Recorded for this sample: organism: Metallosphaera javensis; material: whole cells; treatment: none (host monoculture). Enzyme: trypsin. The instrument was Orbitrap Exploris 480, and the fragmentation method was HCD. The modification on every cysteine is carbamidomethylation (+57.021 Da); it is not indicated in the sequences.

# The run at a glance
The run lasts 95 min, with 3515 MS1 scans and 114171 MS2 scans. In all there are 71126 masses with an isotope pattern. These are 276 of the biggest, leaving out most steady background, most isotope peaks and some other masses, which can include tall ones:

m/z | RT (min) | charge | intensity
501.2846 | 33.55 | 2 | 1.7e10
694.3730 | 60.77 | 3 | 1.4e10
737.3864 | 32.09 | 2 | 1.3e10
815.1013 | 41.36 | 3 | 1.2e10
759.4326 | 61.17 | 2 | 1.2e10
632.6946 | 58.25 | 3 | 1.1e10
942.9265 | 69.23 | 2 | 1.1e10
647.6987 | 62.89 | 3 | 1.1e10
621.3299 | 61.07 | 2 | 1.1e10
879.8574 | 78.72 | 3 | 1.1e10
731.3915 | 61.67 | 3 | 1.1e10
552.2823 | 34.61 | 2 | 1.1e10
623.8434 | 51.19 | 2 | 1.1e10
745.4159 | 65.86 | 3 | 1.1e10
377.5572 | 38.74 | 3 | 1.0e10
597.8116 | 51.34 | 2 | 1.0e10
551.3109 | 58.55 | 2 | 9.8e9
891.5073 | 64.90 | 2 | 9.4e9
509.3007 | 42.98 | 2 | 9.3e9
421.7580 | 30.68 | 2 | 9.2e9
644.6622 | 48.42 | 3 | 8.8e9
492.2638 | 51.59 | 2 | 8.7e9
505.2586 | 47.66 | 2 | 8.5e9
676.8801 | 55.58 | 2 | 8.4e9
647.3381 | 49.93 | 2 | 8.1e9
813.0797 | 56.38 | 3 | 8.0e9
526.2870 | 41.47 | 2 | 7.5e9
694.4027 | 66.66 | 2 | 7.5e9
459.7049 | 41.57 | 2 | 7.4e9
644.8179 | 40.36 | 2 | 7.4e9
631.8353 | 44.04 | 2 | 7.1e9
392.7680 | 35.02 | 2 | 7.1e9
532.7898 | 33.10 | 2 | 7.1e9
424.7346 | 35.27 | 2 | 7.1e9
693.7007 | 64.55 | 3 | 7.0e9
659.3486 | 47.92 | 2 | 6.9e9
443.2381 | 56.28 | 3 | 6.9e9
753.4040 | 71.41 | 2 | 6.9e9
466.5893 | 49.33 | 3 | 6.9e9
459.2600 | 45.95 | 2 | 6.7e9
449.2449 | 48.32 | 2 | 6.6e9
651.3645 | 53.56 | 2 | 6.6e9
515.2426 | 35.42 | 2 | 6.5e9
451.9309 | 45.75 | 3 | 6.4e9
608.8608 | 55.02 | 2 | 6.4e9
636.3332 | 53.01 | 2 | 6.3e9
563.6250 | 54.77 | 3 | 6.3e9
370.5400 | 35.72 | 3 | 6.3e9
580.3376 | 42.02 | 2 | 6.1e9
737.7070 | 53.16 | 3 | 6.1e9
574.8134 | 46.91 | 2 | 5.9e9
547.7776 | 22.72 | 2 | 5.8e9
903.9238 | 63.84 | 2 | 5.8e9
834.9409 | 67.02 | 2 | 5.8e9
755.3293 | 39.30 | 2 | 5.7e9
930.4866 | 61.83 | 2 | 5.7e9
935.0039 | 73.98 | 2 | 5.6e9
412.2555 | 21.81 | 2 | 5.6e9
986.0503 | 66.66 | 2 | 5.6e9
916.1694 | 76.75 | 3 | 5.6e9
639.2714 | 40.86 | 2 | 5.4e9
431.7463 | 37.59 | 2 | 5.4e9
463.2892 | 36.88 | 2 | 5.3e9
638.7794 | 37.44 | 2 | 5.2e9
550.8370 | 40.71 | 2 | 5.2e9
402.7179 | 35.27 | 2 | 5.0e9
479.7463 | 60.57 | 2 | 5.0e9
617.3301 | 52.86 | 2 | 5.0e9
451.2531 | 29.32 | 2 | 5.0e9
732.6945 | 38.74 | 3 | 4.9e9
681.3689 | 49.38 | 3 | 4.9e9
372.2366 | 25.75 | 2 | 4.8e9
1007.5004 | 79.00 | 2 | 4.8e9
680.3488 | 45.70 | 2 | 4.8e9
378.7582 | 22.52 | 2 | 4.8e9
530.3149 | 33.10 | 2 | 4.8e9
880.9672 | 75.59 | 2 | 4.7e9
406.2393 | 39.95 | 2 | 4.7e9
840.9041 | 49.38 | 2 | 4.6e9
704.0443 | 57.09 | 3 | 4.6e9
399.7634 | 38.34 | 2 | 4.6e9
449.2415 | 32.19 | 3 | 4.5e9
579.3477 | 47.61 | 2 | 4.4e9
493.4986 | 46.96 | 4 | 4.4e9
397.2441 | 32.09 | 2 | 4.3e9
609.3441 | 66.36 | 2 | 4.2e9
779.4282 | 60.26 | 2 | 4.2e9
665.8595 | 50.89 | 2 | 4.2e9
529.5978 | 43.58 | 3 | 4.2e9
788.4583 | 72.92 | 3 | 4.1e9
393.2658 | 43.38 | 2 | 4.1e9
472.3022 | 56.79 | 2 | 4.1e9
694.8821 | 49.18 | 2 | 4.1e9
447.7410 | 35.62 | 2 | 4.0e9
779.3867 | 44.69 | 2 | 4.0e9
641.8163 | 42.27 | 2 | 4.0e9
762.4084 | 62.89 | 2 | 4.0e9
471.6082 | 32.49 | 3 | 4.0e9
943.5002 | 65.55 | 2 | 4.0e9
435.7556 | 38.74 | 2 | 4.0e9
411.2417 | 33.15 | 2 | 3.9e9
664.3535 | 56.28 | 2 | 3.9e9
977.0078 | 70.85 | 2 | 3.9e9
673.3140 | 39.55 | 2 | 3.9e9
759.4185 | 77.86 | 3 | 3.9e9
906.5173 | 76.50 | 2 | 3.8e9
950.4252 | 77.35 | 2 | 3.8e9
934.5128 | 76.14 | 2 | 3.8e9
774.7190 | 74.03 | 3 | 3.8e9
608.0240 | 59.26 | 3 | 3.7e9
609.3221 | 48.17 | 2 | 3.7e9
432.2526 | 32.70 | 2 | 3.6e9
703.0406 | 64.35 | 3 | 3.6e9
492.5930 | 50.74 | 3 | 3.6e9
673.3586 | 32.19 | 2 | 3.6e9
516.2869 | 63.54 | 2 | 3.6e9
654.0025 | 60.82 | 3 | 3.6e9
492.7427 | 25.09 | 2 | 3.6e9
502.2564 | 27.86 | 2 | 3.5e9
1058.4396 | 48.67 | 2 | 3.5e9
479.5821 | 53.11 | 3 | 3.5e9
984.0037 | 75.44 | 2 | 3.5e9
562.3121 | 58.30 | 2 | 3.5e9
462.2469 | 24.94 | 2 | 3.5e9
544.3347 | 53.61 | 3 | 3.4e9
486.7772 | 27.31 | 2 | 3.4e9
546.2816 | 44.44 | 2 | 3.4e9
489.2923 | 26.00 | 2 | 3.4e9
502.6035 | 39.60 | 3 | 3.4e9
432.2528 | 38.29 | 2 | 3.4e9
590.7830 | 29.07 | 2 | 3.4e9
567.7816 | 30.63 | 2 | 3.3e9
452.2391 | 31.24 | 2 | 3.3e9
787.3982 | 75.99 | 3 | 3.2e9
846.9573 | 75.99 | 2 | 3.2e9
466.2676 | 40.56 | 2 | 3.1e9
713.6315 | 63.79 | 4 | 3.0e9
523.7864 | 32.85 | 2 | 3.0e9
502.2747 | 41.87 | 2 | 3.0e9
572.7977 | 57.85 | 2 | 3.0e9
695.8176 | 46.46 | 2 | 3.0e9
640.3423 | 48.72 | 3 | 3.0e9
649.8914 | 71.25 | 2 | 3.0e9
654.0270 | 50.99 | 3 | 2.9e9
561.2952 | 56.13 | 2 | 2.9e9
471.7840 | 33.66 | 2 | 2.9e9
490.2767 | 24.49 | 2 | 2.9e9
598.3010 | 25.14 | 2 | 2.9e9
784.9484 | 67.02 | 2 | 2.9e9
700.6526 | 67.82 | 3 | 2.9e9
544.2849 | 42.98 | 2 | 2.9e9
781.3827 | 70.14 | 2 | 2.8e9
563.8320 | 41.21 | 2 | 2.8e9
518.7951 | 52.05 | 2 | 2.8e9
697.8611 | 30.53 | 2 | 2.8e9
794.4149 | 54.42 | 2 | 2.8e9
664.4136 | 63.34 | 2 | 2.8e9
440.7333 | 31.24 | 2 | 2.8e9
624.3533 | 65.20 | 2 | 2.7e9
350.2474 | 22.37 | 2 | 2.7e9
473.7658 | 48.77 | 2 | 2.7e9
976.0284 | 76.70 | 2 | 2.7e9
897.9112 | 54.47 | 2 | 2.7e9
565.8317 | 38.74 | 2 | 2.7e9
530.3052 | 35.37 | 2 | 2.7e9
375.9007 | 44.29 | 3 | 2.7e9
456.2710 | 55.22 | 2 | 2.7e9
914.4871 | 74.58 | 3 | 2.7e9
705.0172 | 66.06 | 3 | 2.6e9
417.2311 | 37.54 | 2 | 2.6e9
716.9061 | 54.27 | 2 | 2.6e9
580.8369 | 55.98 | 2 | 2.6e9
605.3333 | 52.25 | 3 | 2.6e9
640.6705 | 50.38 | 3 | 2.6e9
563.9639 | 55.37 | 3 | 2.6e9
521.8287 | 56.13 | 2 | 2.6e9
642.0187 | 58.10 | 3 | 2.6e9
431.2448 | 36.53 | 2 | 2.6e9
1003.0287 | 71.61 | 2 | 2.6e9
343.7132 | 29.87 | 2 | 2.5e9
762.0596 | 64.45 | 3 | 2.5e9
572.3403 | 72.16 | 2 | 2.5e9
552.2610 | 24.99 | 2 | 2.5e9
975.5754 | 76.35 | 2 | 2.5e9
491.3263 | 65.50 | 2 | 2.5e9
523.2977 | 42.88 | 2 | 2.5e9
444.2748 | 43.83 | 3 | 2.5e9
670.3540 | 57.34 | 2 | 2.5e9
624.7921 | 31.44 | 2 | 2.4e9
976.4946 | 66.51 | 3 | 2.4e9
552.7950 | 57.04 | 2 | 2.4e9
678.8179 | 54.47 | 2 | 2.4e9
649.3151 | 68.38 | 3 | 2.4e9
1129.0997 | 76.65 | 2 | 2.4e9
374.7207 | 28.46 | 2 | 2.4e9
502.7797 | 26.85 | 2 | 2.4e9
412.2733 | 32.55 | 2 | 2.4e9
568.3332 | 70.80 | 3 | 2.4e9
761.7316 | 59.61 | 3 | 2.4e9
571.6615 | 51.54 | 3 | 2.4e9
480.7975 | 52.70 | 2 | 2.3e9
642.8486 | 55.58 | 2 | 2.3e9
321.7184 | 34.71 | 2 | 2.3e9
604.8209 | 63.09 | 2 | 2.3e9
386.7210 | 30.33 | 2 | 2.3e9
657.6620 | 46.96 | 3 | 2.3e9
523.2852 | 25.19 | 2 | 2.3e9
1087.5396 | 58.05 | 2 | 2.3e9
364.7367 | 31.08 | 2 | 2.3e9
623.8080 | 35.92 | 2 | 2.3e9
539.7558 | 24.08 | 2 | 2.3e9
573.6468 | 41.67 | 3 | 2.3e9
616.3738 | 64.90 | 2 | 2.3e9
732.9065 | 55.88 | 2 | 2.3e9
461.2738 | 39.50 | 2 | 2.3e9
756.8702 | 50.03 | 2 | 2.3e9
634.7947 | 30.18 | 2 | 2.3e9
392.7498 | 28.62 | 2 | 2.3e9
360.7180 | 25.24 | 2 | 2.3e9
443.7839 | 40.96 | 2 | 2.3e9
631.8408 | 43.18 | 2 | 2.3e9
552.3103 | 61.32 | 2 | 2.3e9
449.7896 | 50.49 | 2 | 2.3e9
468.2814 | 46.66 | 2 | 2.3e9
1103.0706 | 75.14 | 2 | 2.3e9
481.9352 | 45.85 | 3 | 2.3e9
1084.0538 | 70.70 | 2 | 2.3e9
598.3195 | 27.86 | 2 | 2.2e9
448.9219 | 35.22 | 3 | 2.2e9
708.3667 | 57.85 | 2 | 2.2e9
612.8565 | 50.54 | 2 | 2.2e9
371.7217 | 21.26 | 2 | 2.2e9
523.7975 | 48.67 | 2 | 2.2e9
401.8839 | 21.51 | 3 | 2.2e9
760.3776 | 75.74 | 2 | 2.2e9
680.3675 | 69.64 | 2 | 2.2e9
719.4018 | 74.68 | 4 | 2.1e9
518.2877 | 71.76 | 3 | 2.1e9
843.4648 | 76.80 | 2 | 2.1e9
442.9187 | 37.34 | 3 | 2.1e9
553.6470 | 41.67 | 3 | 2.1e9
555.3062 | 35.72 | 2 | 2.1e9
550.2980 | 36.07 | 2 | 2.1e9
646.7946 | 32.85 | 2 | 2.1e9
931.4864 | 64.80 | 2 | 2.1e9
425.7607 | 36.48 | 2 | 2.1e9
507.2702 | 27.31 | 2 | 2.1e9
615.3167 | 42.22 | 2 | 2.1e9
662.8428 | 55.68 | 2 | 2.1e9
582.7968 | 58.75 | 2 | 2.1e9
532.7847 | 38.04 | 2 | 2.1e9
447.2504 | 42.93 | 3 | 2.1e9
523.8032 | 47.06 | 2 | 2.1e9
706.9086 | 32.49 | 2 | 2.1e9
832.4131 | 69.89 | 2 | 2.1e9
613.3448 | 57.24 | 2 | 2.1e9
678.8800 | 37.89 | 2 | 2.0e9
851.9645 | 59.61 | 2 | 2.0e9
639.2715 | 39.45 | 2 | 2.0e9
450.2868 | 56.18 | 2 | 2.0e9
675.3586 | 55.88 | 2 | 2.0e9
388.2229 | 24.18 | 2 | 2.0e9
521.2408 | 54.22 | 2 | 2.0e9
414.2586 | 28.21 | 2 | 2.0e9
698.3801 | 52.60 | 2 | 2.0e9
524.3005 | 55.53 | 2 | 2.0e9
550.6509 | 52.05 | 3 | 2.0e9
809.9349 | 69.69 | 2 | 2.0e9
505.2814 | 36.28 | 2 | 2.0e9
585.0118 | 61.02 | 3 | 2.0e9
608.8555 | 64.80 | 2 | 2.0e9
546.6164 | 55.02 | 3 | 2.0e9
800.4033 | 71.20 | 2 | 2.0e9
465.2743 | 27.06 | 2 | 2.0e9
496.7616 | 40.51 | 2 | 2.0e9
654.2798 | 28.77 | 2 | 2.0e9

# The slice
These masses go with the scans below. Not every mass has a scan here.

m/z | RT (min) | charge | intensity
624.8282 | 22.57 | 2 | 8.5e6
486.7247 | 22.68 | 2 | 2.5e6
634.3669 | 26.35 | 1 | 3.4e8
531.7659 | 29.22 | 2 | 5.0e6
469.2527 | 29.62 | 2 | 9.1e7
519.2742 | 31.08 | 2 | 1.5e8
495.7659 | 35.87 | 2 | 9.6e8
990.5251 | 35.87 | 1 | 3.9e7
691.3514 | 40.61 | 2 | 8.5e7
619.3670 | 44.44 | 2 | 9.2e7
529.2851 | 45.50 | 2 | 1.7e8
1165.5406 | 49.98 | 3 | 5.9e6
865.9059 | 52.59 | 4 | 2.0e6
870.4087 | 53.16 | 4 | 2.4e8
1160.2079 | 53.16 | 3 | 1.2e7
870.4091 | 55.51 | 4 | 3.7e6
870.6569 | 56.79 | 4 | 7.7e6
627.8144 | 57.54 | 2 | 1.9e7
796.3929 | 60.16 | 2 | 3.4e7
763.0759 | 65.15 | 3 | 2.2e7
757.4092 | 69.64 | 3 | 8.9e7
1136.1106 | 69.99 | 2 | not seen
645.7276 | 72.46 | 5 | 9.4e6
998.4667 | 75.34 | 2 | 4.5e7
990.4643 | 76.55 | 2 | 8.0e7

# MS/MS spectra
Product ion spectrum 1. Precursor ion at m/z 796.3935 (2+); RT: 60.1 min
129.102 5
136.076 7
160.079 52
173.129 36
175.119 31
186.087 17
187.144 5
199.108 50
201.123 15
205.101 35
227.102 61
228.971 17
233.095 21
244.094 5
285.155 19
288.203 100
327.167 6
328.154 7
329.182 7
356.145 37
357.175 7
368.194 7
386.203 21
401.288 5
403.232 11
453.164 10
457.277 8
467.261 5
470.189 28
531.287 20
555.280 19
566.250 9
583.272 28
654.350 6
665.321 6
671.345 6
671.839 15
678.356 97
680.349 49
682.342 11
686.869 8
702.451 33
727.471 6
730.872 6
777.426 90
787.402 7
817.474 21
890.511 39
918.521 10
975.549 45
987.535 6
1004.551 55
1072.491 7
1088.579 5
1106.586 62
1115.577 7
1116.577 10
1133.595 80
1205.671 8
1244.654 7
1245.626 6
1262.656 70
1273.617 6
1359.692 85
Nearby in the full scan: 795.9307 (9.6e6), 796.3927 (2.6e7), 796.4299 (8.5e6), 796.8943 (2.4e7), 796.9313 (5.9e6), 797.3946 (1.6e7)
Fragment matches: y1 +R 175.119 | y2 +L 288.203 | y3 +D 403.232 | y4 +Q 531.287 | y5 +F 678.356 | y6 +V 777.426 | y7 +L 890.511 | y8 +N 1004.551 | y9 +E 1133.595 | y11 +PE 1359.692 | y11 2+ 680.349 | y12 2+ +T 730.872 | b2 +MT 233.095 | y3-NH3 386.203 | y8-NH3 987.535 | y9-H2O 1115.577 | y9-NH3 1116.577 | y11-H2O 2+ 671.345 | y11-NH3 2+ 671.839 | a2 205.101 | TP internal 199.108 | PE internal 227.102 | EN internal 244.094 | PEE internal 356.145 | ENL internal 357.175 | PEEN internal 470.189 | PEENL internal 583.272 | PEENLV internal 682.342
Top candidate: MTPEENLVFQDLR
Confidence: very strong, 99%

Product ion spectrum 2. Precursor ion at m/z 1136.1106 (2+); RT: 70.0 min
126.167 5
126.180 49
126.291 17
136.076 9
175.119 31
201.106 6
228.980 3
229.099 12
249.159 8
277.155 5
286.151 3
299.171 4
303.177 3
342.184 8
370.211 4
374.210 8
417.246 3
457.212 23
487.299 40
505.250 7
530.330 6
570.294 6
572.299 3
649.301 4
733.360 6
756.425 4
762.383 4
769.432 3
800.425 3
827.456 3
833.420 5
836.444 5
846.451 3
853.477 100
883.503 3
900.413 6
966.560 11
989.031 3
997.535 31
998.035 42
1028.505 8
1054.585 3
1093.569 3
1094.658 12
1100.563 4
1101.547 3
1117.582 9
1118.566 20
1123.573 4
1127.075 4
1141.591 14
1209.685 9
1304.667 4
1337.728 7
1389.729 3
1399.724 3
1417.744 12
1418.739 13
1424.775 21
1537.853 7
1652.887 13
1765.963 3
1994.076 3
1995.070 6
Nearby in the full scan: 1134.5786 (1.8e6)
Fragment matches: y1 +R 175.119 | y3 +LE 417.246 | y4 +I 530.330 | y6 +PE 756.425 | y7 +P 853.477 | y8 +I 966.560 | y9 +K 1094.658 | y10 +D 1209.685 | y12 +SQ 1424.775 | y13 +I 1537.853 | y13 2+ 769.432 | y14 +D 1652.887 | y15 +I 1765.963 | y17 +PM 1994.076 | y17 2+ 997.535 | b2 +YL 277.155 | b3 +P 374.210 | b4 +M 505.250 | b6 +ID 733.360 | b7 +I 846.451 | b11 1304.667 | b12 +I 1417.744 | y2-H2O 286.151 | y17-NH3 2+ 989.031 | b12-H2O 1399.724 | a2 249.159 | PM-CO internal 201.106 | PM internal 229.099 | LPM internal 342.184 | PMID internal 457.212 | PMIDI internal 570.294 | imm. Y 136.076 | y17 2+ M+1 998.035 | b12 M+1 1418.739 | y17 M+1 1995.070
Top candidate: YLPMIDISQDKIPPEILER at M+1
Confidence: very strong, 99%

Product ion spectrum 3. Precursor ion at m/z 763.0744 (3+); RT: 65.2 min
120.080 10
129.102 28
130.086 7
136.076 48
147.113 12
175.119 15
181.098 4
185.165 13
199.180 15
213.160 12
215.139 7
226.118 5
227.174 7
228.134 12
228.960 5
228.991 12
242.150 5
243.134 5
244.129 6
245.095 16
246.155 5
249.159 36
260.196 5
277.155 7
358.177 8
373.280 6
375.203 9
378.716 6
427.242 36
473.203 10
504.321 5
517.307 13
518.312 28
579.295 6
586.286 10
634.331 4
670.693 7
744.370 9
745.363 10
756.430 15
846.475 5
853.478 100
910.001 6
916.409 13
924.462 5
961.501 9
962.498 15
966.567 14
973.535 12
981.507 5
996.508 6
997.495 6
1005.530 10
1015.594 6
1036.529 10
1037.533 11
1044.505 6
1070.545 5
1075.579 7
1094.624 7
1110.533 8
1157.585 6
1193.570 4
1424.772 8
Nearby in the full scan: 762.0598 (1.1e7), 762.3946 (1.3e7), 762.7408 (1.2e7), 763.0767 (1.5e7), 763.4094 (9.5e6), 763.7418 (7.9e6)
Fragment matches: y1 +R 175.119 | y6 756.430 | y6 2+ 378.716 | y7 +P 853.478 | y7 2+ 427.242 | y8 +I 966.567 | y12 1424.772 | y17 2+ 1005.530 | y17 3+ 670.693 | b2 +YL 277.155 | b5 +PM(ox)I 634.331 | y17-CH4SO 2+ 973.535 | a2 249.159 | IL-CO internal 199.180 | EI-CO internal 215.139 | IL internal 227.174 | EI internal 243.134 | DK internal 244.129 | PM(ox) internal 245.095 | LPM(ox) internal 358.177 | PM(ox)ID internal 473.203 | PM(ox)IDI internal 586.286 | imm. Y 136.076
Top candidate: YLPM(ox)IDISQDKIPPEILER at M+1
Confidence: strong, 85%

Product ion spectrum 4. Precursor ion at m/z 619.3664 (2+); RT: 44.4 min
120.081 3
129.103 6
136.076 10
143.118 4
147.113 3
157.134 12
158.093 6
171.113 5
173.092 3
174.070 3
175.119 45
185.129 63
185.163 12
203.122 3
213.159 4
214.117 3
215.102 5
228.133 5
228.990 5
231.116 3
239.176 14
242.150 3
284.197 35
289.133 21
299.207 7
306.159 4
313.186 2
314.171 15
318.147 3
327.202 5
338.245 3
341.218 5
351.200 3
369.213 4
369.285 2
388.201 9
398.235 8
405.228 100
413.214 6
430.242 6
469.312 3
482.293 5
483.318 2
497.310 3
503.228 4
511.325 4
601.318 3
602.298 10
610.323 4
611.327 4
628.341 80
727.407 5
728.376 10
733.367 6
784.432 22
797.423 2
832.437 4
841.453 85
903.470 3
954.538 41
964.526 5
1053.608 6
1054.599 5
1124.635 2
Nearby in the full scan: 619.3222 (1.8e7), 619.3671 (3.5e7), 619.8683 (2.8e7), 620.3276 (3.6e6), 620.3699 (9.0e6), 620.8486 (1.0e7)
Fragment matches: y1 +R 175.119 | y4 +PAS 430.242 | y6 +PT 628.341 | y7 +V 727.407 | y8 +G 784.432 | y9 +G 841.453 | y10 +I 954.538 | y11 +V 1053.608 | y12 +A 1124.635 | b2 +IA 185.129 | b3 +V 284.197 | b6 +IGG 511.325 | y1-NH3 158.093 | y4-NH3 413.214 | y6-NH3 2+ 306.159 | a2 157.134 | AV-CO internal 143.118 | AV internal 171.113 | VI internal 213.159 | GGV internal 214.117 | IGG internal 228.133 | VIGG internal 327.202 | AVIG internal 341.218
Top candidate: IAVIGGVPTPASR
Confidence: very strong, 99%

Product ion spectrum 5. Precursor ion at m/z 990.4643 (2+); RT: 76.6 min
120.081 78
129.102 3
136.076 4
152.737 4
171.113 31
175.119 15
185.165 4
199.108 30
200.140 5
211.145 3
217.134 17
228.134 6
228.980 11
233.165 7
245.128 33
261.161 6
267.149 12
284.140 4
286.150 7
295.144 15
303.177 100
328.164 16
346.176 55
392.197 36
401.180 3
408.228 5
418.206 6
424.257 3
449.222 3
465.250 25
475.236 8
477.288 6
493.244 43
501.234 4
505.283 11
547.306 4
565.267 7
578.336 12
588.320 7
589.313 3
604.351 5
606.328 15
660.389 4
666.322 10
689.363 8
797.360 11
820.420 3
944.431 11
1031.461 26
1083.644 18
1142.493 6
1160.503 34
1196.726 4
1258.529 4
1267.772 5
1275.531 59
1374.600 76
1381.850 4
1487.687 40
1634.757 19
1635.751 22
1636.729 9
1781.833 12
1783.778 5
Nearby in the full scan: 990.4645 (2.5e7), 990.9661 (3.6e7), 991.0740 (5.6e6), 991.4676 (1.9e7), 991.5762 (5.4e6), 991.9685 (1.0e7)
Fragment matches: y1 +R 175.119 | y2 +Q 303.177 | y3 +D 418.206 | y4 +F 565.267 | y5 +T 666.322 | y6 +M 797.360 | y7 +F 944.431 | y8 +S 1031.461 | y9 +E 1160.503 | y10 +D 1275.531 | y11 +V 1374.600 | y12 +I 1487.687 | y13 +F 1634.757 | y14 +F 1781.833 | b2 +TP 199.108 | b3 +F 346.176 | b4 +F 493.244 | b5 +I 606.328 | b7 +VD 820.420 | y2-NH3 286.150 | y3-NH3 401.180 | y9-H2O 1142.493 | b3-H2O 328.164 | b4-H2O 475.236 | b5-H2O 588.320 | a2 171.113 | a4 465.250 | a5 578.336 | PF-CO internal 217.134 | FI-CO internal 233.165 | PF internal 245.128 | FI internal 261.161 | FF-CO internal 267.149 | FF internal 295.144 | PFF internal 392.197 | FFI internal 408.228 | PFFI internal 505.283 | PFFIV internal 604.351 | imm. F 120.081 | y13 M+1 1635.751
Top candidate: TPFFIVDESFMTFDQR
Confidence: very strong, 99%

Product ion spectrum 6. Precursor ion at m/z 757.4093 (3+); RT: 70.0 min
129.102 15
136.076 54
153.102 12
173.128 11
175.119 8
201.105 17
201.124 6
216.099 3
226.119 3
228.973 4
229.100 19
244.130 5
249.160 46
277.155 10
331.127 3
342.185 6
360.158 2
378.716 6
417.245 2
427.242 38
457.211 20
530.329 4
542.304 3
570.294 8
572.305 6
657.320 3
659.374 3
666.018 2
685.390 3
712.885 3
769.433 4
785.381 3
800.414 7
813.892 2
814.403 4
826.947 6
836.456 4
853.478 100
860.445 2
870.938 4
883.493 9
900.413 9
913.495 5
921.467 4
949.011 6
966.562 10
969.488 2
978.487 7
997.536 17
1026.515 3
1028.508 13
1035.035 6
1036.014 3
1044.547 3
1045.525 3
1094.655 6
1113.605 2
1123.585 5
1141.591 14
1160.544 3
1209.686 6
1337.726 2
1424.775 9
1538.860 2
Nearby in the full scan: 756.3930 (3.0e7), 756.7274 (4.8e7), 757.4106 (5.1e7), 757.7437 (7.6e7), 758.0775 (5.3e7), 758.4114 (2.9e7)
Fragment matches: y1 +R 175.119 | y3 +LE 417.245 | y4 +I 530.329 | y5 +E 659.374 | y6 2+ +P 378.716 | y7 +P 853.478 | y7 2+ 427.242 | y8 +I 966.562 | y9 +K 1094.655 | y10 +D 1209.686 | y12 +SQ 1424.775 | y12 2+ 712.885 | y13 2+ +I 769.433 | y14 2+ +D 826.947 | y15 2+ +I 883.493 | y16 2+ +M 949.011 | y17 2+ +P 997.536 | b2 +YL 277.155 | y7-NH3 836.456 | a2 249.160 | IS-CO internal 173.128 | PM-CO internal 201.105 | IS internal 201.124 | SQ internal 216.099 | PM internal 229.100 | DK internal 244.130 | SQD internal 331.127 | LPM internal 342.185 | MID internal 360.158 | PMID internal 457.211 | PMIDI internal 570.294 | imm. Y 136.076
Top candidate: YLPMIDISQDKIPPEILER
Confidence: very strong, 99%

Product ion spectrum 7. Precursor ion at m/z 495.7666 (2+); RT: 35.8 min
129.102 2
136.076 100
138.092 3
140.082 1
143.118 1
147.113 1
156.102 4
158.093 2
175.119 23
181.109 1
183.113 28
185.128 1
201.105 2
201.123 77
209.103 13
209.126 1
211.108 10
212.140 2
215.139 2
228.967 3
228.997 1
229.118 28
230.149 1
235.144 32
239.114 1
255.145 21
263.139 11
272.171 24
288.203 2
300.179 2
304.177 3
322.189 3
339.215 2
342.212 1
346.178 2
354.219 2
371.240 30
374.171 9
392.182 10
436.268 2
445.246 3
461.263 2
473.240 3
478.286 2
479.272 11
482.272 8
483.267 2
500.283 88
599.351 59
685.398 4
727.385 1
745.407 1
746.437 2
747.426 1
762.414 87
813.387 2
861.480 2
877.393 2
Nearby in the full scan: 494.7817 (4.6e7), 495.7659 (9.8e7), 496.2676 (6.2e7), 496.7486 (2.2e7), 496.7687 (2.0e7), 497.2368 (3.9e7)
Fragment matches: y1 +R 175.119 | y2 +P 272.171 | y3 +V 371.240 | y4 +E 500.283 | y5 +V 599.351 | y5 2+ 300.179 | y6 +Y 762.414 | y7 +V 861.480 | b2 +EV 229.118 | b3 +Y 392.182 | y1-NH3 158.093 | y2-NH3 255.145 | y4-H2O 482.272 | b2-H2O 211.108 | b3-H2O 374.171 | b4-H2O 473.240 | a2 201.123 | VY-CO internal 235.144 | VY internal 263.139 | imm. Y 136.076
Top candidate: EVYVEVPR
Confidence: very strong, 99%

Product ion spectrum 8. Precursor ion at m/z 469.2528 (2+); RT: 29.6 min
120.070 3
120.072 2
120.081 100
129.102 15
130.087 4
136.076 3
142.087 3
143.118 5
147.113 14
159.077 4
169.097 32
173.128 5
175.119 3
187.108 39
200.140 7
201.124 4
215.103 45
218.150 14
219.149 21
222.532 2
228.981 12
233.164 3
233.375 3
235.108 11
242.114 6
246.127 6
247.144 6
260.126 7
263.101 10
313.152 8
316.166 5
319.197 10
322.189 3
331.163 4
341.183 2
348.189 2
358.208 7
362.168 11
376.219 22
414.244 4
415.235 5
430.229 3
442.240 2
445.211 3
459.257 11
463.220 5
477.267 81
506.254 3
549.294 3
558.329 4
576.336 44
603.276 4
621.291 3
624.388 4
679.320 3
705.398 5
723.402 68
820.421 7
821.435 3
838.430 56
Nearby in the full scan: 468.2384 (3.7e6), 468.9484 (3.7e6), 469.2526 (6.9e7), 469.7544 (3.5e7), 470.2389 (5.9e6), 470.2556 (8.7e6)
Fragment matches: y1 +K 147.113 | y2 +A 218.150 | y3 +T 319.197 | y4 +G 376.219 | y5 +T 477.267 | y6 +V 576.336 | y7 +F 723.402 | y8 +D 838.430 | b2 +VD 215.103 | b3 +F 362.168 | y1-H2O 129.102 | y1-NH3 130.087 | y2-H2O 200.140 | y2-NH3 201.124 | y4-H2O 358.208 | y5-H2O 459.257 | y6-H2O 558.329 | y7-H2O 705.398 | y8-H2O 820.421 | a2 187.108 | TG internal 159.077 | FV-CO internal 219.149 | DF-CO internal 235.108 | TGT-H2O internal 242.114 | FV internal 247.144 | TGT internal 260.126 | DF internal 263.101 | TGTA internal 331.163 | FVT internal 348.189 | DFVT internal 463.220 | imm. F 120.081
Top candidate: VDFVTGTAK
Confidence: very strong, 99%

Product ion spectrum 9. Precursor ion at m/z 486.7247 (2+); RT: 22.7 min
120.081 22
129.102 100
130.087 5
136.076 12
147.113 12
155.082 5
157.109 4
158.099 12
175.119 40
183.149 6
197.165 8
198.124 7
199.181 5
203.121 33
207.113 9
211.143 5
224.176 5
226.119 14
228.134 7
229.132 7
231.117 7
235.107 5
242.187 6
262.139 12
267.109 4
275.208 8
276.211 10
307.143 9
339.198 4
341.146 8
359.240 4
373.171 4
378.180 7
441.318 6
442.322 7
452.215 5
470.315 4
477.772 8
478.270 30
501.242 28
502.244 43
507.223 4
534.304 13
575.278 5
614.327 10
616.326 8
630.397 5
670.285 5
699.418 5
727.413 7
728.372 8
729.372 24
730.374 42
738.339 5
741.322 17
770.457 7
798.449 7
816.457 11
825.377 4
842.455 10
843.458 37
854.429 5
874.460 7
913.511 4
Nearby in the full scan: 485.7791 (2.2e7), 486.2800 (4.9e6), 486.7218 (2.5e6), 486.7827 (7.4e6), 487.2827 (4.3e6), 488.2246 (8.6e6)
Fragment matches: y1 +K 147.113 | y6 575.278 | y7 +Y 738.339 | y8 +S 825.377 | b2 +FS 235.107 | y1-H2O 129.102 | y1-NH3 130.087 | a2 207.113 | imm. F 120.081 | imm. Y 136.076
Top candidate: FSYGNAEGK
Confidence: strong, 90%
Probable co-eluting peptide: RGEGLTLAR/2 at m/z 486.78, with y1 175.119 | y3 359.240 | b6 614.327 | y6 630.397 | b7 727.413 | b8 798.449 | y8 816.457

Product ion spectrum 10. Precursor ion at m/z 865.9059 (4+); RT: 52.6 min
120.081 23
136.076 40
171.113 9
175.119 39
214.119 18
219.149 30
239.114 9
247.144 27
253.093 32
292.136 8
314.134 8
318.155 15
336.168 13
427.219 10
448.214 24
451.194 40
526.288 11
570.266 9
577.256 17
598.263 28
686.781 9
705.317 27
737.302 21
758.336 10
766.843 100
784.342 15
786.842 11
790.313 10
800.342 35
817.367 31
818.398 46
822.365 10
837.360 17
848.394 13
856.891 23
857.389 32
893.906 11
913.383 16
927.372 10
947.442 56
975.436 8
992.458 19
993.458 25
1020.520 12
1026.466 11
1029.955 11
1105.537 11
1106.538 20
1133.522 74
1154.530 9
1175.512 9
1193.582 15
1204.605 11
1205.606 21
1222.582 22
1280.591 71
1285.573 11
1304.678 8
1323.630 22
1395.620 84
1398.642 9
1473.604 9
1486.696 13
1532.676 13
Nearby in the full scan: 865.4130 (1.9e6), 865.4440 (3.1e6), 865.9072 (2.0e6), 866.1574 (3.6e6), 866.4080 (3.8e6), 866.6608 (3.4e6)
Fragment matches: y1 +R 175.119 | y8 790.313 | y9 +H 927.372 | y14 2+ 686.781 | y15 +T 1473.604 | y15 2+ 737.302 | y16 2+ +V 786.842 | y17 2+ +T 837.360 | y18 2+ +L 893.906 | y19 2+ +Y 975.436 | b2 +VN 214.119 | b12 1285.573 | imm. Y 136.076
Top candidate: VNVNTGDREDQGILYLTVTGTSAEHGDDGMT(-h2o)GR
Confidence: very weak, 15%
Not ruled out: VNVNTGDREDQGILYLTVTGTSAEHGDD(-h2o)GMTGR - very weak, 10%; VNVNTGDREDQGILYLTVTGTSAEHGD(-h2o)DGMTGR - very weak, 10%
Same sequence; the site is what is uncertain.

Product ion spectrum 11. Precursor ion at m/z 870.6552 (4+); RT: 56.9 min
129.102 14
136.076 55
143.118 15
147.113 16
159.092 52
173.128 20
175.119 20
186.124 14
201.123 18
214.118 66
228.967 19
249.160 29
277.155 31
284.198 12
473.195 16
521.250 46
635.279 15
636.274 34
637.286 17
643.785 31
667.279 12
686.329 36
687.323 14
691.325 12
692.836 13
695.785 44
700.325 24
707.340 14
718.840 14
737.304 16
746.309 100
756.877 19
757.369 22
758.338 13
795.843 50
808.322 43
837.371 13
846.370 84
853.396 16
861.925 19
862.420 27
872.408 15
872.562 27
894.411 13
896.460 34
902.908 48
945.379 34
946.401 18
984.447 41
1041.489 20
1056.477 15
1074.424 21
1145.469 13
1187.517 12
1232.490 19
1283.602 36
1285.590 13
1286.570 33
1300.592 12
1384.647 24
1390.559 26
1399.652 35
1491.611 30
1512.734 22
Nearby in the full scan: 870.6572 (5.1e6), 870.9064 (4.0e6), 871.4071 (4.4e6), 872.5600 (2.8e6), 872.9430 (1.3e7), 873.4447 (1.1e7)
Fragment matches: y1 +R 175.119 | y5 521.250 | y6 +D 636.274 | y8 +GD 808.322 | y9 +H 945.379 | y9 2+ 473.195 | y10 +E 1074.424 | y11 +A 1145.469 | y12 +S 1232.490 | y13 2+ +T 667.279 | y14 +G 1390.559 | y14 2+ 695.785 | y15 +T 1491.611 | y15 2+ 746.309 | y16 2+ +V 795.843 | y17 2+ +T 846.370 | y18 2+ +L 902.908 | y19 2+ +Y 984.447 | y30 3+ 1056.477 | b2 +VN 214.118 | b12 1286.570 | b12 2+ 643.785 | b13 +I 1399.652 | b13 2+ 700.325 | b14 +L 1512.734 | b14 2+ 756.877 | y15-H2O 2+ 737.304 | y17-H2O 2+ 837.371 | b12-NH3 2+ 635.279 | b13-H2O 2+ 691.325 | a2 186.124 | TV-CO internal 173.128 | TV internal 201.123 | LY-CO internal 249.160 | LY internal 277.155 | GIL internal 284.198 | imm. Y 136.076
Top candidate: VNVN(deam)TGDREDQGILYLTVTGTSAEHGDDGMTGR
Confidence: moderate, 80%
Not ruled out: VNVNTGDREDQ(deam)GILYLTVTGTSAEHGDDGMTGR - very weak, 10%
Same sequence; the site is what is uncertain.

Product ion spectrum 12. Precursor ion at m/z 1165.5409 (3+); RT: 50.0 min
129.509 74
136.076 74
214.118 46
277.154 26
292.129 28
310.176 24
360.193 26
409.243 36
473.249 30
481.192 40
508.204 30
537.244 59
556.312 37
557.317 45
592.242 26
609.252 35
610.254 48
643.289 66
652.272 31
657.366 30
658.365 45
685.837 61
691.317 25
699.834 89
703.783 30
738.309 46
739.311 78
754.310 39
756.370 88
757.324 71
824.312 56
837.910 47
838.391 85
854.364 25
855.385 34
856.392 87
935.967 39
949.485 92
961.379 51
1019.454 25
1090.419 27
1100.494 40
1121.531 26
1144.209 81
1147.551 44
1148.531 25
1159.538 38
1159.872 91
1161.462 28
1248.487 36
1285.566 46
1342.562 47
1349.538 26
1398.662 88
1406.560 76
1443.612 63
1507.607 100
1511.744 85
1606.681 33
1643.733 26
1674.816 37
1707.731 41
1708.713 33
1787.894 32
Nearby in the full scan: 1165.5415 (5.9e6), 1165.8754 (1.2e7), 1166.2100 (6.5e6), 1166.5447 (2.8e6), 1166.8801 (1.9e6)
Fragment matches: y5 537.244 | y6 +D 652.272 | y8 +GD 824.312 | y9 +H 961.379 | y9 2+ 481.192 | y10 +E 1090.419 | y11 +A 1161.462 | y12 +S 1248.487 | y13 +T 1349.538 | y14 +G 1406.560 | y14 2+ 703.783 | y15 +T 1507.607 | y15 2+ 754.310 | y16 +V 1606.681 | y17 +T 1707.731 | y17 2+ 854.364 | b2 +VN 214.118 | b10 1100.494 | b12 +QG 1285.566 | b12 2+ 643.289 | b13 +I 1398.662 | b13 2+ 699.834 | b14 +L 1511.744 | b14 2+ 756.370 | b15 +Y 1674.816 | b15 2+ 837.910 | b16 +L 1787.894 | y5-CH4SO 473.249 | y14-CH4SO 1342.562 | y15-CH4SO 1443.612 | y17-CH4SO 1643.733 | b13-NH3 2+ 691.317 | b17-H2O 2+ 935.967 | parent-CH4SO 3+ 1144.209 | parent-H2O 3+ 1159.538 | parent-NH3 3+ 1159.872 | LY internal 277.154 | imm. Y 136.076
Top candidate: VNVNTGDREDQGILYLTVTGTSAEHGDDGM(ox)TGR
Confidence: very strong, 99%

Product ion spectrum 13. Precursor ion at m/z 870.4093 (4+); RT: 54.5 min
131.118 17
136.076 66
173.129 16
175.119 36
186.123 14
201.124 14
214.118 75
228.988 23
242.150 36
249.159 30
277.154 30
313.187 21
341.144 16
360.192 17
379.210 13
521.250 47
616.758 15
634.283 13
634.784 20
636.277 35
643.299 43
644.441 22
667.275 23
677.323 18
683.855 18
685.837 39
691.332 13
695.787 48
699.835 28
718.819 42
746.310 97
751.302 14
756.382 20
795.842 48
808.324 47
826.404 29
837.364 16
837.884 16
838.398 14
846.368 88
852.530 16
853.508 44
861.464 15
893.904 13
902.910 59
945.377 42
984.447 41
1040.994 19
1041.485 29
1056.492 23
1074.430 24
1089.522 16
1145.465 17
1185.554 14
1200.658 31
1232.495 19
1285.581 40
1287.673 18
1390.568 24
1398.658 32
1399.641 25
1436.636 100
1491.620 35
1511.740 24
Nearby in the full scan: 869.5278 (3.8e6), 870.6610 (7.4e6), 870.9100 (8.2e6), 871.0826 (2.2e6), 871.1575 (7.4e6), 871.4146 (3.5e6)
Relative to scan 12, the neutral mass is about 15.99 Da lighter. Recurring here: that scan's b2, b12, b12 2+, b13, b13 2+, b14 and b14 2+. Shifted by that mass: that scan's y5 to 521.250, y6 to 636.277, y8 to 808.324, y9 to 945.377, y10 to 1074.430.
Fragment matches: y1 +R 175.119 | y5 521.250 | y6 +D 636.277 | y7 +D 751.302 | y8 +G 808.324 | y9 +H 945.377 | y10 +E 1074.430 | y11 +A 1145.465 | y12 +S 1232.495 | y12 2+ 616.758 | y13 2+ +T 667.275 | y14 +G 1390.568 | y14 2+ 695.787 | y15 +T 1491.620 | y15 2+ 746.310 | y16 2+ +V 795.842 | y17 2+ +T 846.368 | y18 2+ +L 902.910 | y19 2+ +Y 984.447 | y20 2+ +L 1040.994 | b2 +VN 214.118 | b3 +V 313.187 | b12 1285.581 | b12 2+ 643.299 | b13 +I 1398.658 | b13 2+ 699.835 | b14 +L 1511.740 | b14 2+ 756.382 | y17-H2O 2+ 837.364 | y18-H2O 2+ 893.904 | b12-H2O 2+ 634.283 | b12-NH3 2+ 634.784 | a2 186.123 | TV-CO internal 173.129 | TV internal 201.124 | LY-CO internal 249.159 | LY internal 277.154 | imm. Y 136.076
Top candidate: VNVNTGDREDQGILYLTVTGTSAEHGDDGMTGR
Confidence: very strong, 99%

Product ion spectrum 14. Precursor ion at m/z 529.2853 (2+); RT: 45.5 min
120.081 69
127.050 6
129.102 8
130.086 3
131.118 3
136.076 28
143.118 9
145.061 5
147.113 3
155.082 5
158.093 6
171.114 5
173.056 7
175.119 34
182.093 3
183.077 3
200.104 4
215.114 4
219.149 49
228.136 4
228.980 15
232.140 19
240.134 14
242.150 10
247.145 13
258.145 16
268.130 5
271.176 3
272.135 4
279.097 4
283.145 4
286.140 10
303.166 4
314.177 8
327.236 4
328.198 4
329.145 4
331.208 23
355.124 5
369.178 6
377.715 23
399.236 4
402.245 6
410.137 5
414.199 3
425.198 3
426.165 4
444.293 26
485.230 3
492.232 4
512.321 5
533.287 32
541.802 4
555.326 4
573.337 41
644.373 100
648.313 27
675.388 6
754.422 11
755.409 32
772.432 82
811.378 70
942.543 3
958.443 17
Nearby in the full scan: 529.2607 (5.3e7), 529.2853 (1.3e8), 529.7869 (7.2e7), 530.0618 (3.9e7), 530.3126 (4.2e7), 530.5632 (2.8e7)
Fragment matches: y1 +R 175.119 | y2 +G 232.140 | y3 +V 331.208 | y4 +I 444.293 | y5 +E 573.337 | y6 +A 644.373 | b4 414.199 | b5 +A 485.230 | y1-NH3 158.093 | y2-NH3 215.114 | y5-H2O 555.326 | y7-H2O 755.409 | b3-NH3 268.130
Top candidate: NGIEAEIVGR
Confidence: very strong, 99%
Probable co-eluting peptide: VFYDMINR/2 at m/z 529.26, with b2 247.145 | y3 402.245 | y4 533.287 | y5 648.313 | y6 811.378 | y7 958.443

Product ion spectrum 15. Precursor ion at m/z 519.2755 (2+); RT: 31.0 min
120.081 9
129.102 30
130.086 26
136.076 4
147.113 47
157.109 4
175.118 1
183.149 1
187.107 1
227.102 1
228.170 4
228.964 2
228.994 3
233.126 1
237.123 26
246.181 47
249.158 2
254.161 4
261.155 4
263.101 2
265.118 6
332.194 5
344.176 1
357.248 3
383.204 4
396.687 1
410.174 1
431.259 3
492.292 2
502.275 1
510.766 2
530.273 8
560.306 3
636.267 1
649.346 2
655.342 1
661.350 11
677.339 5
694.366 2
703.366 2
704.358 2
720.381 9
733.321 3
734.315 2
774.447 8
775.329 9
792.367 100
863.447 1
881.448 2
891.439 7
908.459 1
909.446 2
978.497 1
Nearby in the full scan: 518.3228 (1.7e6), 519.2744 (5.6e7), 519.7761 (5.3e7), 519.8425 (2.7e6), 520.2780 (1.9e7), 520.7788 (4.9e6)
Fragment matches: y1 +K 147.113 | y2 +V 246.181 | y5 +FFD 655.342 | y7 +PE 881.448 | b2 +RP 254.161 | b3 +E 383.204 | b4 +F 530.273 | b5 +F 677.339 | b6 +D 792.367 | b6 2+ 396.687 | b7 +V 891.439 | y1-H2O 129.102 | y1-NH3 130.086 | y2-H2O 228.170 | a4 502.275 | a5 649.346 | a7 863.447 | parent-NH3 2+ 510.766 | PE internal 227.102 | FD internal 263.101 | FFD internal 410.174 | PEFFD internal 636.267 | imm. F 120.081
Top candidate: RPEFFDVK
Confidence: very strong, 99%

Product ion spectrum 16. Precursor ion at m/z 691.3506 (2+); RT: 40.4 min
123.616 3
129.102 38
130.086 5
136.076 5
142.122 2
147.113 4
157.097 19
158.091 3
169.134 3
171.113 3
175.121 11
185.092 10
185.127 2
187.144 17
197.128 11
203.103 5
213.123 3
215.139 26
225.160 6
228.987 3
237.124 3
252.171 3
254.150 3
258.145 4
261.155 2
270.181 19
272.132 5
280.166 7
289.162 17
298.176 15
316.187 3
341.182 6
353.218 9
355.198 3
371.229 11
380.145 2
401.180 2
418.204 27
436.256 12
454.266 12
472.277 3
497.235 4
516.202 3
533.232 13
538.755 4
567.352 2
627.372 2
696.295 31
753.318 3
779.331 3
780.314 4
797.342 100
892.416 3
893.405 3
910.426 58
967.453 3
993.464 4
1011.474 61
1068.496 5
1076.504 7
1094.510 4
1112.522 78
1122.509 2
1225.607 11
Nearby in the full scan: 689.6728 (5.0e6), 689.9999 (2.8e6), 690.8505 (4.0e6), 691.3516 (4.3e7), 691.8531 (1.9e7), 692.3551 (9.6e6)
Fragment matches: y1 +R 175.121 | y2 +N 289.162 | y3 +E 418.204 | y4 +D 533.232 | y5 +Y 696.295 | y6 +T 797.342 | y7 +I 910.426 | y8 +T 1011.474 | y9 +T 1112.522 | y10 +I 1225.607 | b2 +GV 157.097 | b3 +I 270.181 | b4 +T 371.229 | b5 +T 472.277 | y1-NH3 158.091 | y2-NH3 272.132 | y3-NH3 401.180 | y4-NH3 516.202 | y6-H2O 779.331 | y6-NH3 780.314 | y7-H2O 892.416 | y7-NH3 893.405 | y8-H2O 993.464 | y8-H2O 2+ 497.235 | y9-H2O 1094.510 | b3-H2O 252.171 | b4-H2O 353.218 | b5-H2O 454.266 | b6-H2O 567.352 | a2 129.102 | TT-H2O internal 185.092 | IT-CO internal 187.144 | IT-H2O internal 197.128 | TT internal 203.103 | IT internal 215.139 | ITT-H2O internal 298.176 | ITT internal 316.187 | TYD internal 380.145 | imm. Y 136.076
Top candidate: GVITTITYDENR
Confidence: very strong, 99%

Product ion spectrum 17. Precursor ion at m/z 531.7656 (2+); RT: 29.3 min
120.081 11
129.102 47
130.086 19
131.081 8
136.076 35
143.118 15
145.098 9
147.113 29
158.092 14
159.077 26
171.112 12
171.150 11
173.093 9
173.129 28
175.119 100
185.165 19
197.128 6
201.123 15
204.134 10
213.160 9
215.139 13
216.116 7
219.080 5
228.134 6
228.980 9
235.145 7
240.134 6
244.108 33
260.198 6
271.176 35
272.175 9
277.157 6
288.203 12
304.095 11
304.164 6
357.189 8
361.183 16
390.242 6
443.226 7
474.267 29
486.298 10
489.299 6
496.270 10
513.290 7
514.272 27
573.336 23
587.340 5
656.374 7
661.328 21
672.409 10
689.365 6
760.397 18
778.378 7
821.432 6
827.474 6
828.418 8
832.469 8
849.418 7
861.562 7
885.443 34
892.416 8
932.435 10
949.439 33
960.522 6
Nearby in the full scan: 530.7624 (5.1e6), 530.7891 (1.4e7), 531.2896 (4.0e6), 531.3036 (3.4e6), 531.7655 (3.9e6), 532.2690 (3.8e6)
Fragment matches: y1 +R 175.119 | y2 +E 304.164 | y3 +G 361.183 | y4 +L 474.267 | y5 +V 573.336 | y8 +GDM(ox) 892.416 | y9 +G 949.439 | b2 +IG 171.112 | b3 +G 228.134 | y1-NH3 158.092 | y6-CH4SO 656.374 | y8-CH4SO 828.418 | y9-CH4SO 885.443 | a2 143.118
Top candidate: IGGDM(ox)VLGER
Confidence: very strong, 99%

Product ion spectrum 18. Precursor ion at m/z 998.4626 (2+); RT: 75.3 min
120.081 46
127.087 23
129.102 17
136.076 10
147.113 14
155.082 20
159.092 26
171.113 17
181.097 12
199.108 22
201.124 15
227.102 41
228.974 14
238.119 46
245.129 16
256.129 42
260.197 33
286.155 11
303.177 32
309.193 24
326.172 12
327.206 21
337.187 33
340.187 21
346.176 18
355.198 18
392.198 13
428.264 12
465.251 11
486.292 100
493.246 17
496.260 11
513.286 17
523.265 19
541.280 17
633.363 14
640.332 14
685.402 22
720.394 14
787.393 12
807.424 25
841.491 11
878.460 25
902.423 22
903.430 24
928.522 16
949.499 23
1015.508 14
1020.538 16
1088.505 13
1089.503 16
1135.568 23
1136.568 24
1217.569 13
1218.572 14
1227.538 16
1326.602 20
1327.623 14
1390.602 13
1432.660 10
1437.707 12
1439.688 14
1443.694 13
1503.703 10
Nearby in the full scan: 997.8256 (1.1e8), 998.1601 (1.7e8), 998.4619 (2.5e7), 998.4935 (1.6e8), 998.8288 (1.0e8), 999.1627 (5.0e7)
Compared with scan 5, the neutral mass is about 16.00 Da heavier. The peaks in common include scan 5's b2, b3, b4 and y2. Moved by the same mass: scan 5's y11 to 1390.602.
Fragment matches: y2 +QR 303.177 | y11 1390.602 | b2 +TP 199.108 | b3 +F 346.176 | b4 +F 493.246 | y2-NH3 286.155 | y10-CH4SO 1227.538 | y11-CH4SO 1326.602 | y12-CH4SO 1439.688 | b2-H2O 181.097 | a2 171.113 | a4 465.251 | imm. F 120.081
Top candidate: TPFFIVDESFM(ox)TFDQR
Confidence: strong, 90%

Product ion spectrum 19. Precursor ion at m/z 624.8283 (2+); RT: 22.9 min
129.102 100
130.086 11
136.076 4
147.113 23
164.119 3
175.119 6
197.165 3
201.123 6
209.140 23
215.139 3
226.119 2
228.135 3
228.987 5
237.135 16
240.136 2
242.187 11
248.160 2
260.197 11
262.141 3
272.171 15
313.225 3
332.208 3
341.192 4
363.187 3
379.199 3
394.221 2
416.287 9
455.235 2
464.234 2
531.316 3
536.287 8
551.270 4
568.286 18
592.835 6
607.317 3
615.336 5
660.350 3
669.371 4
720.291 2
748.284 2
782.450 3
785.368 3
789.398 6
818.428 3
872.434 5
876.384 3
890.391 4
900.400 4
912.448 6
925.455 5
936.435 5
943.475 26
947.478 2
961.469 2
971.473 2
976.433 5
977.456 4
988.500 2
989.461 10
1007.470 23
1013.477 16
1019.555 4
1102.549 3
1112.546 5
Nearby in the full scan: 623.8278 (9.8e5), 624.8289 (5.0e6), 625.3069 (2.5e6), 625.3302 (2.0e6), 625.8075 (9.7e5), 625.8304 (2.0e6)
Fragment matches: y1 +K 147.113 | y2 +L 260.197 | y4 +GV 416.287 | y5 +D 531.316 | y6 +E 660.350 | y7 +E 789.398 | y8 +M(ox) 936.435 | y9 +A 1007.470 | y10 2+ +K 568.286 | b2 +LK 242.187 | b3 +A 313.225 | b8 890.391 | b9 +V 989.461 | b10 +L 1102.549 | y1-H2O 129.102 | y1-NH3 130.086 | y8-CH4SO 872.434 | y9-CH4SO 943.475 | a9 961.469
Top candidate: LKAM(ox)EEDGVLK
Confidence: very strong, 99%
Probable co-eluting peptide: HVIDAYSTTDK/2 at m/z 625.31, with b2 237.135 | y2 262.141 | y3 363.187 | y4 464.234 | b5 536.287 | y5 551.270 | y7 785.368 | y8 900.400 | y9 1013.477 | y10 1112.546

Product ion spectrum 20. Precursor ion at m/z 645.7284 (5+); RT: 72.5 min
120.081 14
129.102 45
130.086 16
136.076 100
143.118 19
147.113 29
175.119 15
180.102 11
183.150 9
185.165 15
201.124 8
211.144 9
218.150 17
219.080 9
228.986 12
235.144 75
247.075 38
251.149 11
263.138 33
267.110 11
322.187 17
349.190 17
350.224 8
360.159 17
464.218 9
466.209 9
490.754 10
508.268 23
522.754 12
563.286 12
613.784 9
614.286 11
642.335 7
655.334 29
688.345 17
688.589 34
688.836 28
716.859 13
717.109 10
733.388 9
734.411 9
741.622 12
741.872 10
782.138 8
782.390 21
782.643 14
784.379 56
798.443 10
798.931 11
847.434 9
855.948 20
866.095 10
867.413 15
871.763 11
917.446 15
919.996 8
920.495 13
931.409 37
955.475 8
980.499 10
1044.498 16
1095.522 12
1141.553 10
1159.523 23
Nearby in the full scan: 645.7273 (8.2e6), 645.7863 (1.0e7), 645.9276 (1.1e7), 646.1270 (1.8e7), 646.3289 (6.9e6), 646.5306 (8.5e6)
Fragment matches: y1 +K 147.113 | y2 +A 218.150 | y3 +M 349.190 | y4 +D 464.218 | y5 +V 563.286 | y7 +GL 733.388 | y8 +N 847.434 | y13 2+ 734.411 | y14 2+ +Q 798.443 | y15 2+ +D 855.948 | y16 2+ +K 919.996 | y22 3+ 871.763 | y23 3+ +H 917.446 | b2 +VY 263.138 | y1-H2O 129.102 | y1-NH3 130.086 | y2-NH3 201.124 | a2 235.144 | FFNG internal 466.209 | imm. F 120.081 | imm. Y 136.076 | y16 2+ M+1 920.495
Top candidate: VYVIHEWDDTQKDQALK(me)FFNGLVDMAK
Confidence: strong, 85%

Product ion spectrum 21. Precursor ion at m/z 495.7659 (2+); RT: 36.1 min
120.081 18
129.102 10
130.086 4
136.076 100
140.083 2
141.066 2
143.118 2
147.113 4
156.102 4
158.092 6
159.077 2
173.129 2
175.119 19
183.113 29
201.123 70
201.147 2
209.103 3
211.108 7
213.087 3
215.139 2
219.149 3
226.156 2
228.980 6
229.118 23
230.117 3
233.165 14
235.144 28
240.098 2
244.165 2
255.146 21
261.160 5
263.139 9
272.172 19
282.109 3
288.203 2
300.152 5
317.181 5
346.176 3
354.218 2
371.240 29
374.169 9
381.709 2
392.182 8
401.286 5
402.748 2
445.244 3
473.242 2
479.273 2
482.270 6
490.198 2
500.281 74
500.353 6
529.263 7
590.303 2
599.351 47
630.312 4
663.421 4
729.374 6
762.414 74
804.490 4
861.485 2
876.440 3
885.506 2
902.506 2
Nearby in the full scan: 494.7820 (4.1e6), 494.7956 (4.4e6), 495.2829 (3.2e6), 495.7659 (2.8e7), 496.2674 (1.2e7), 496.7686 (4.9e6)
The same precursor as scan 7 and at about the same time. Shared peaks include scan 7's b3, y1, y2, y3, y4, y5, y6 and y7.
Fragment matches: y1 +R 175.119 | y2 +P 272.172 | y3 +V 371.240 | y4 +E 500.281 | y5 +V 599.351 | y6 +Y 762.414 | y6 2+ 381.709 | y7 +V 861.485 | b2 +EV 229.118 | b3 +Y 392.182 | y1-NH3 158.092 | y2-NH3 255.146 | y3-NH3 354.218 | y4-H2O 482.270 | b2-H2O 211.108 | b3-H2O 374.169 | b4-H2O 473.242 | a2 201.123 | VY-CO internal 235.144 | VY internal 263.139 | imm. Y 136.076
Top candidate: EVYVEVPR
Confidence: very strong, 99%

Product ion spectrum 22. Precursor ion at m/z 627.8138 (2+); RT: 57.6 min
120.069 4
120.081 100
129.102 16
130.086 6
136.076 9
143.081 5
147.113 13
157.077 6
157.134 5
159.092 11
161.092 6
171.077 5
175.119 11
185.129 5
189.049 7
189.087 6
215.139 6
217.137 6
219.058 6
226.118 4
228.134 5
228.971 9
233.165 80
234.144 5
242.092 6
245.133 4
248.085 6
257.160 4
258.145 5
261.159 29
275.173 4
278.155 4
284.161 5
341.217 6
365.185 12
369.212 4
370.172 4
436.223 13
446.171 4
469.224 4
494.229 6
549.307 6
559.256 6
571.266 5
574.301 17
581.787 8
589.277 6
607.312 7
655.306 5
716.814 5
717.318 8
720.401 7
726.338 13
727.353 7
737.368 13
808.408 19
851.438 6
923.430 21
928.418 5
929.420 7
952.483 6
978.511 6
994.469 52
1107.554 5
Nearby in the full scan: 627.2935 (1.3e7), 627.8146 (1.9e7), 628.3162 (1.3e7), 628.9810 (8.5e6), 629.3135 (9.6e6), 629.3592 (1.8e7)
Fragment matches: y1 +K 147.113 | y2 +M 278.155 | y3 +S 365.185 | y4 +A 436.223 | y5 +L 549.307 | y7 +GM 737.368 | y8 +A 808.408 | y9 +D 923.430 | y10 +A 994.469 | y11 +L 1107.554 | b2 +FL 261.159 | y1-H2O 129.102 | y1-NH3 130.086 | a2 233.165 | LA-CO internal 157.134 | LA internal 185.129 | ML-CO internal 217.137 | ML internal 245.133 | imm. F 120.081
Top candidate: FLADAGMLASMK
Confidence: very strong, 99%
Probable co-eluting peptide: STLTMIIMESK/2 at m/z 627.33, with b2 189.087 | y2 234.144 | y4 494.229 | y5 607.312 | y6 720.401 | y7 851.438 | y8 952.483

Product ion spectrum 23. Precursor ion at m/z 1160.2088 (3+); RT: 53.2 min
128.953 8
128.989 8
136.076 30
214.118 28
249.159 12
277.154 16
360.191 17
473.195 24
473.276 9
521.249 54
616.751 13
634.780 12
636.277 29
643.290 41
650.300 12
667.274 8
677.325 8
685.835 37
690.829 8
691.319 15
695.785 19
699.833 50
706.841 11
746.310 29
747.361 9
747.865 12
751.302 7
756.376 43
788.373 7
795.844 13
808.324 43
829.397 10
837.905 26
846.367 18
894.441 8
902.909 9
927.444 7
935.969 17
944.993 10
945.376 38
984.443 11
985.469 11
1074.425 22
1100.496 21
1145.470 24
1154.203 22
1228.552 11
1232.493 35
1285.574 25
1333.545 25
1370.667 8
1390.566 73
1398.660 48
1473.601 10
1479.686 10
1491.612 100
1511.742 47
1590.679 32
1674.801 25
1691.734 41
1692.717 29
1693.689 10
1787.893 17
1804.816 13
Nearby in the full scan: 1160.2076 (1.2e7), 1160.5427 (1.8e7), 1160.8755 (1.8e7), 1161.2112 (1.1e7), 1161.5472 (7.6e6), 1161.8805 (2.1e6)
The same neutral mass as scan 13, in a different charge state. Recurring here: that scan's y14, y14 2+, y15, y15 2+, y16 2+, y17 2+, y18 2+ and y19 2+.
Fragment matches: y5 521.249 | y6 +D 636.277 | y7 +D 751.302 | y8 +G 808.324 | y9 +H 945.376 | y9 2+ 473.195 | y10 +E 1074.425 | y11 +A 1145.470 | y12 +S 1232.493 | y12 2+ 616.751 | y13 +T 1333.545 | y13 2+ 667.274 | y14 +G 1390.566 | y14 2+ 695.785 | y15 +T 1491.612 | y15 2+ 746.310 | y16 +V 1590.679 | y16 2+ 795.844 | y17 +T 1691.734 | y17 2+ 846.367 | y18 +L 1804.816 | y18 2+ 902.909 | y19 2+ +Y 984.443 | b2 +VN 214.118 | b9 985.469 | b10 +D 1100.496 | b11 +Q 1228.552 | b12 +G 1285.574 | b12 2+ 643.290 | b13 +I 1398.660 | b13 2+ 699.833 | b14 +L 1511.742 | b14 2+ 756.376 | b15 +Y 1674.801 | b15 2+ 837.905 | b16 +L 1787.893 | b16 2+ 894.441 | b28 2+ 1479.686 | y15-H2O 1473.601 | b12-NH3 2+ 634.780 | b13-H2O 2+ 690.829 | b13-NH3 2+ 691.319 | b14-NH3 2+ 747.865 | b15-NH3 2+ 829.397 | b17-H2O 2+ 935.969 | a13 1370.667 | parent-H2O 3+ 1154.203 | LY-CO internal 249.159 | LY internal 277.154 | imm. Y 136.076
Top candidate: VNVNTGDREDQGILYLTVTGTSAEHGDDGMTGR
Confidence: very strong, 99%

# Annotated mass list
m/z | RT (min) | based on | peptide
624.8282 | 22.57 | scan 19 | LKAM(ox)EEDGVLK
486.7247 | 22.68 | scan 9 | FSYGNAEGK
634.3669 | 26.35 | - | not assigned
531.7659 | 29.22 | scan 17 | IGGDM(ox)VLGER
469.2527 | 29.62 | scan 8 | VDFVTGTAK
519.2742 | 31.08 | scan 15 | RPEFFDVK
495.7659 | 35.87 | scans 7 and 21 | EVYVEVPR
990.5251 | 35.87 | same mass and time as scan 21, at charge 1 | EVYVEVPR
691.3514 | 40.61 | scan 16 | GVITTITYDENR
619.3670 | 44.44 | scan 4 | IAVIGGVPTPASR
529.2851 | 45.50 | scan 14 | NGIEAEIVGR
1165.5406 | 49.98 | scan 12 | VNVNTGDREDQGILYLTVTGTSAEHGDDGM(ox)TGR
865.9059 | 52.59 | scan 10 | VNVNTGDREDQGILYLTVTGTSAEHGDDGMT(-h2o)GR (only a guess)
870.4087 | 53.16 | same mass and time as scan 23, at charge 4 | VNVNTGDREDQGILYLTVTGTSAEHGDDGMTGR
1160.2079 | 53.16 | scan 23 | VNVNTGDREDQGILYLTVTGTSAEHGDDGMTGR
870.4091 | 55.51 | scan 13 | VNVNTGDREDQGILYLTVTGTSAEHGDDGMTGR
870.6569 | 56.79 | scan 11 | VNVN(deam)TGDREDQGILYLTVTGTSAEHGDDGMTGR (site uncertain)
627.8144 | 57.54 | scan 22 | FLADAGMLASMK
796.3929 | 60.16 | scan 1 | MTPEENLVFQDLR
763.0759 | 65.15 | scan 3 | YLPM(ox)IDISQDKIPPEILER at M+1
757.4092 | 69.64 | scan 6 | YLPMIDISQDKIPPEILER
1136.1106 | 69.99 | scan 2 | YLPMIDISQDKIPPEILER at M+1
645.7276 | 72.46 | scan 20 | VYVIHEWDDTQKDQALK(me)FFNGLVDMAK
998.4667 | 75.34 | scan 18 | TPFFIVDESFM(ox)TFDQR
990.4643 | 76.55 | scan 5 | TPFFIVDESFMTFDQR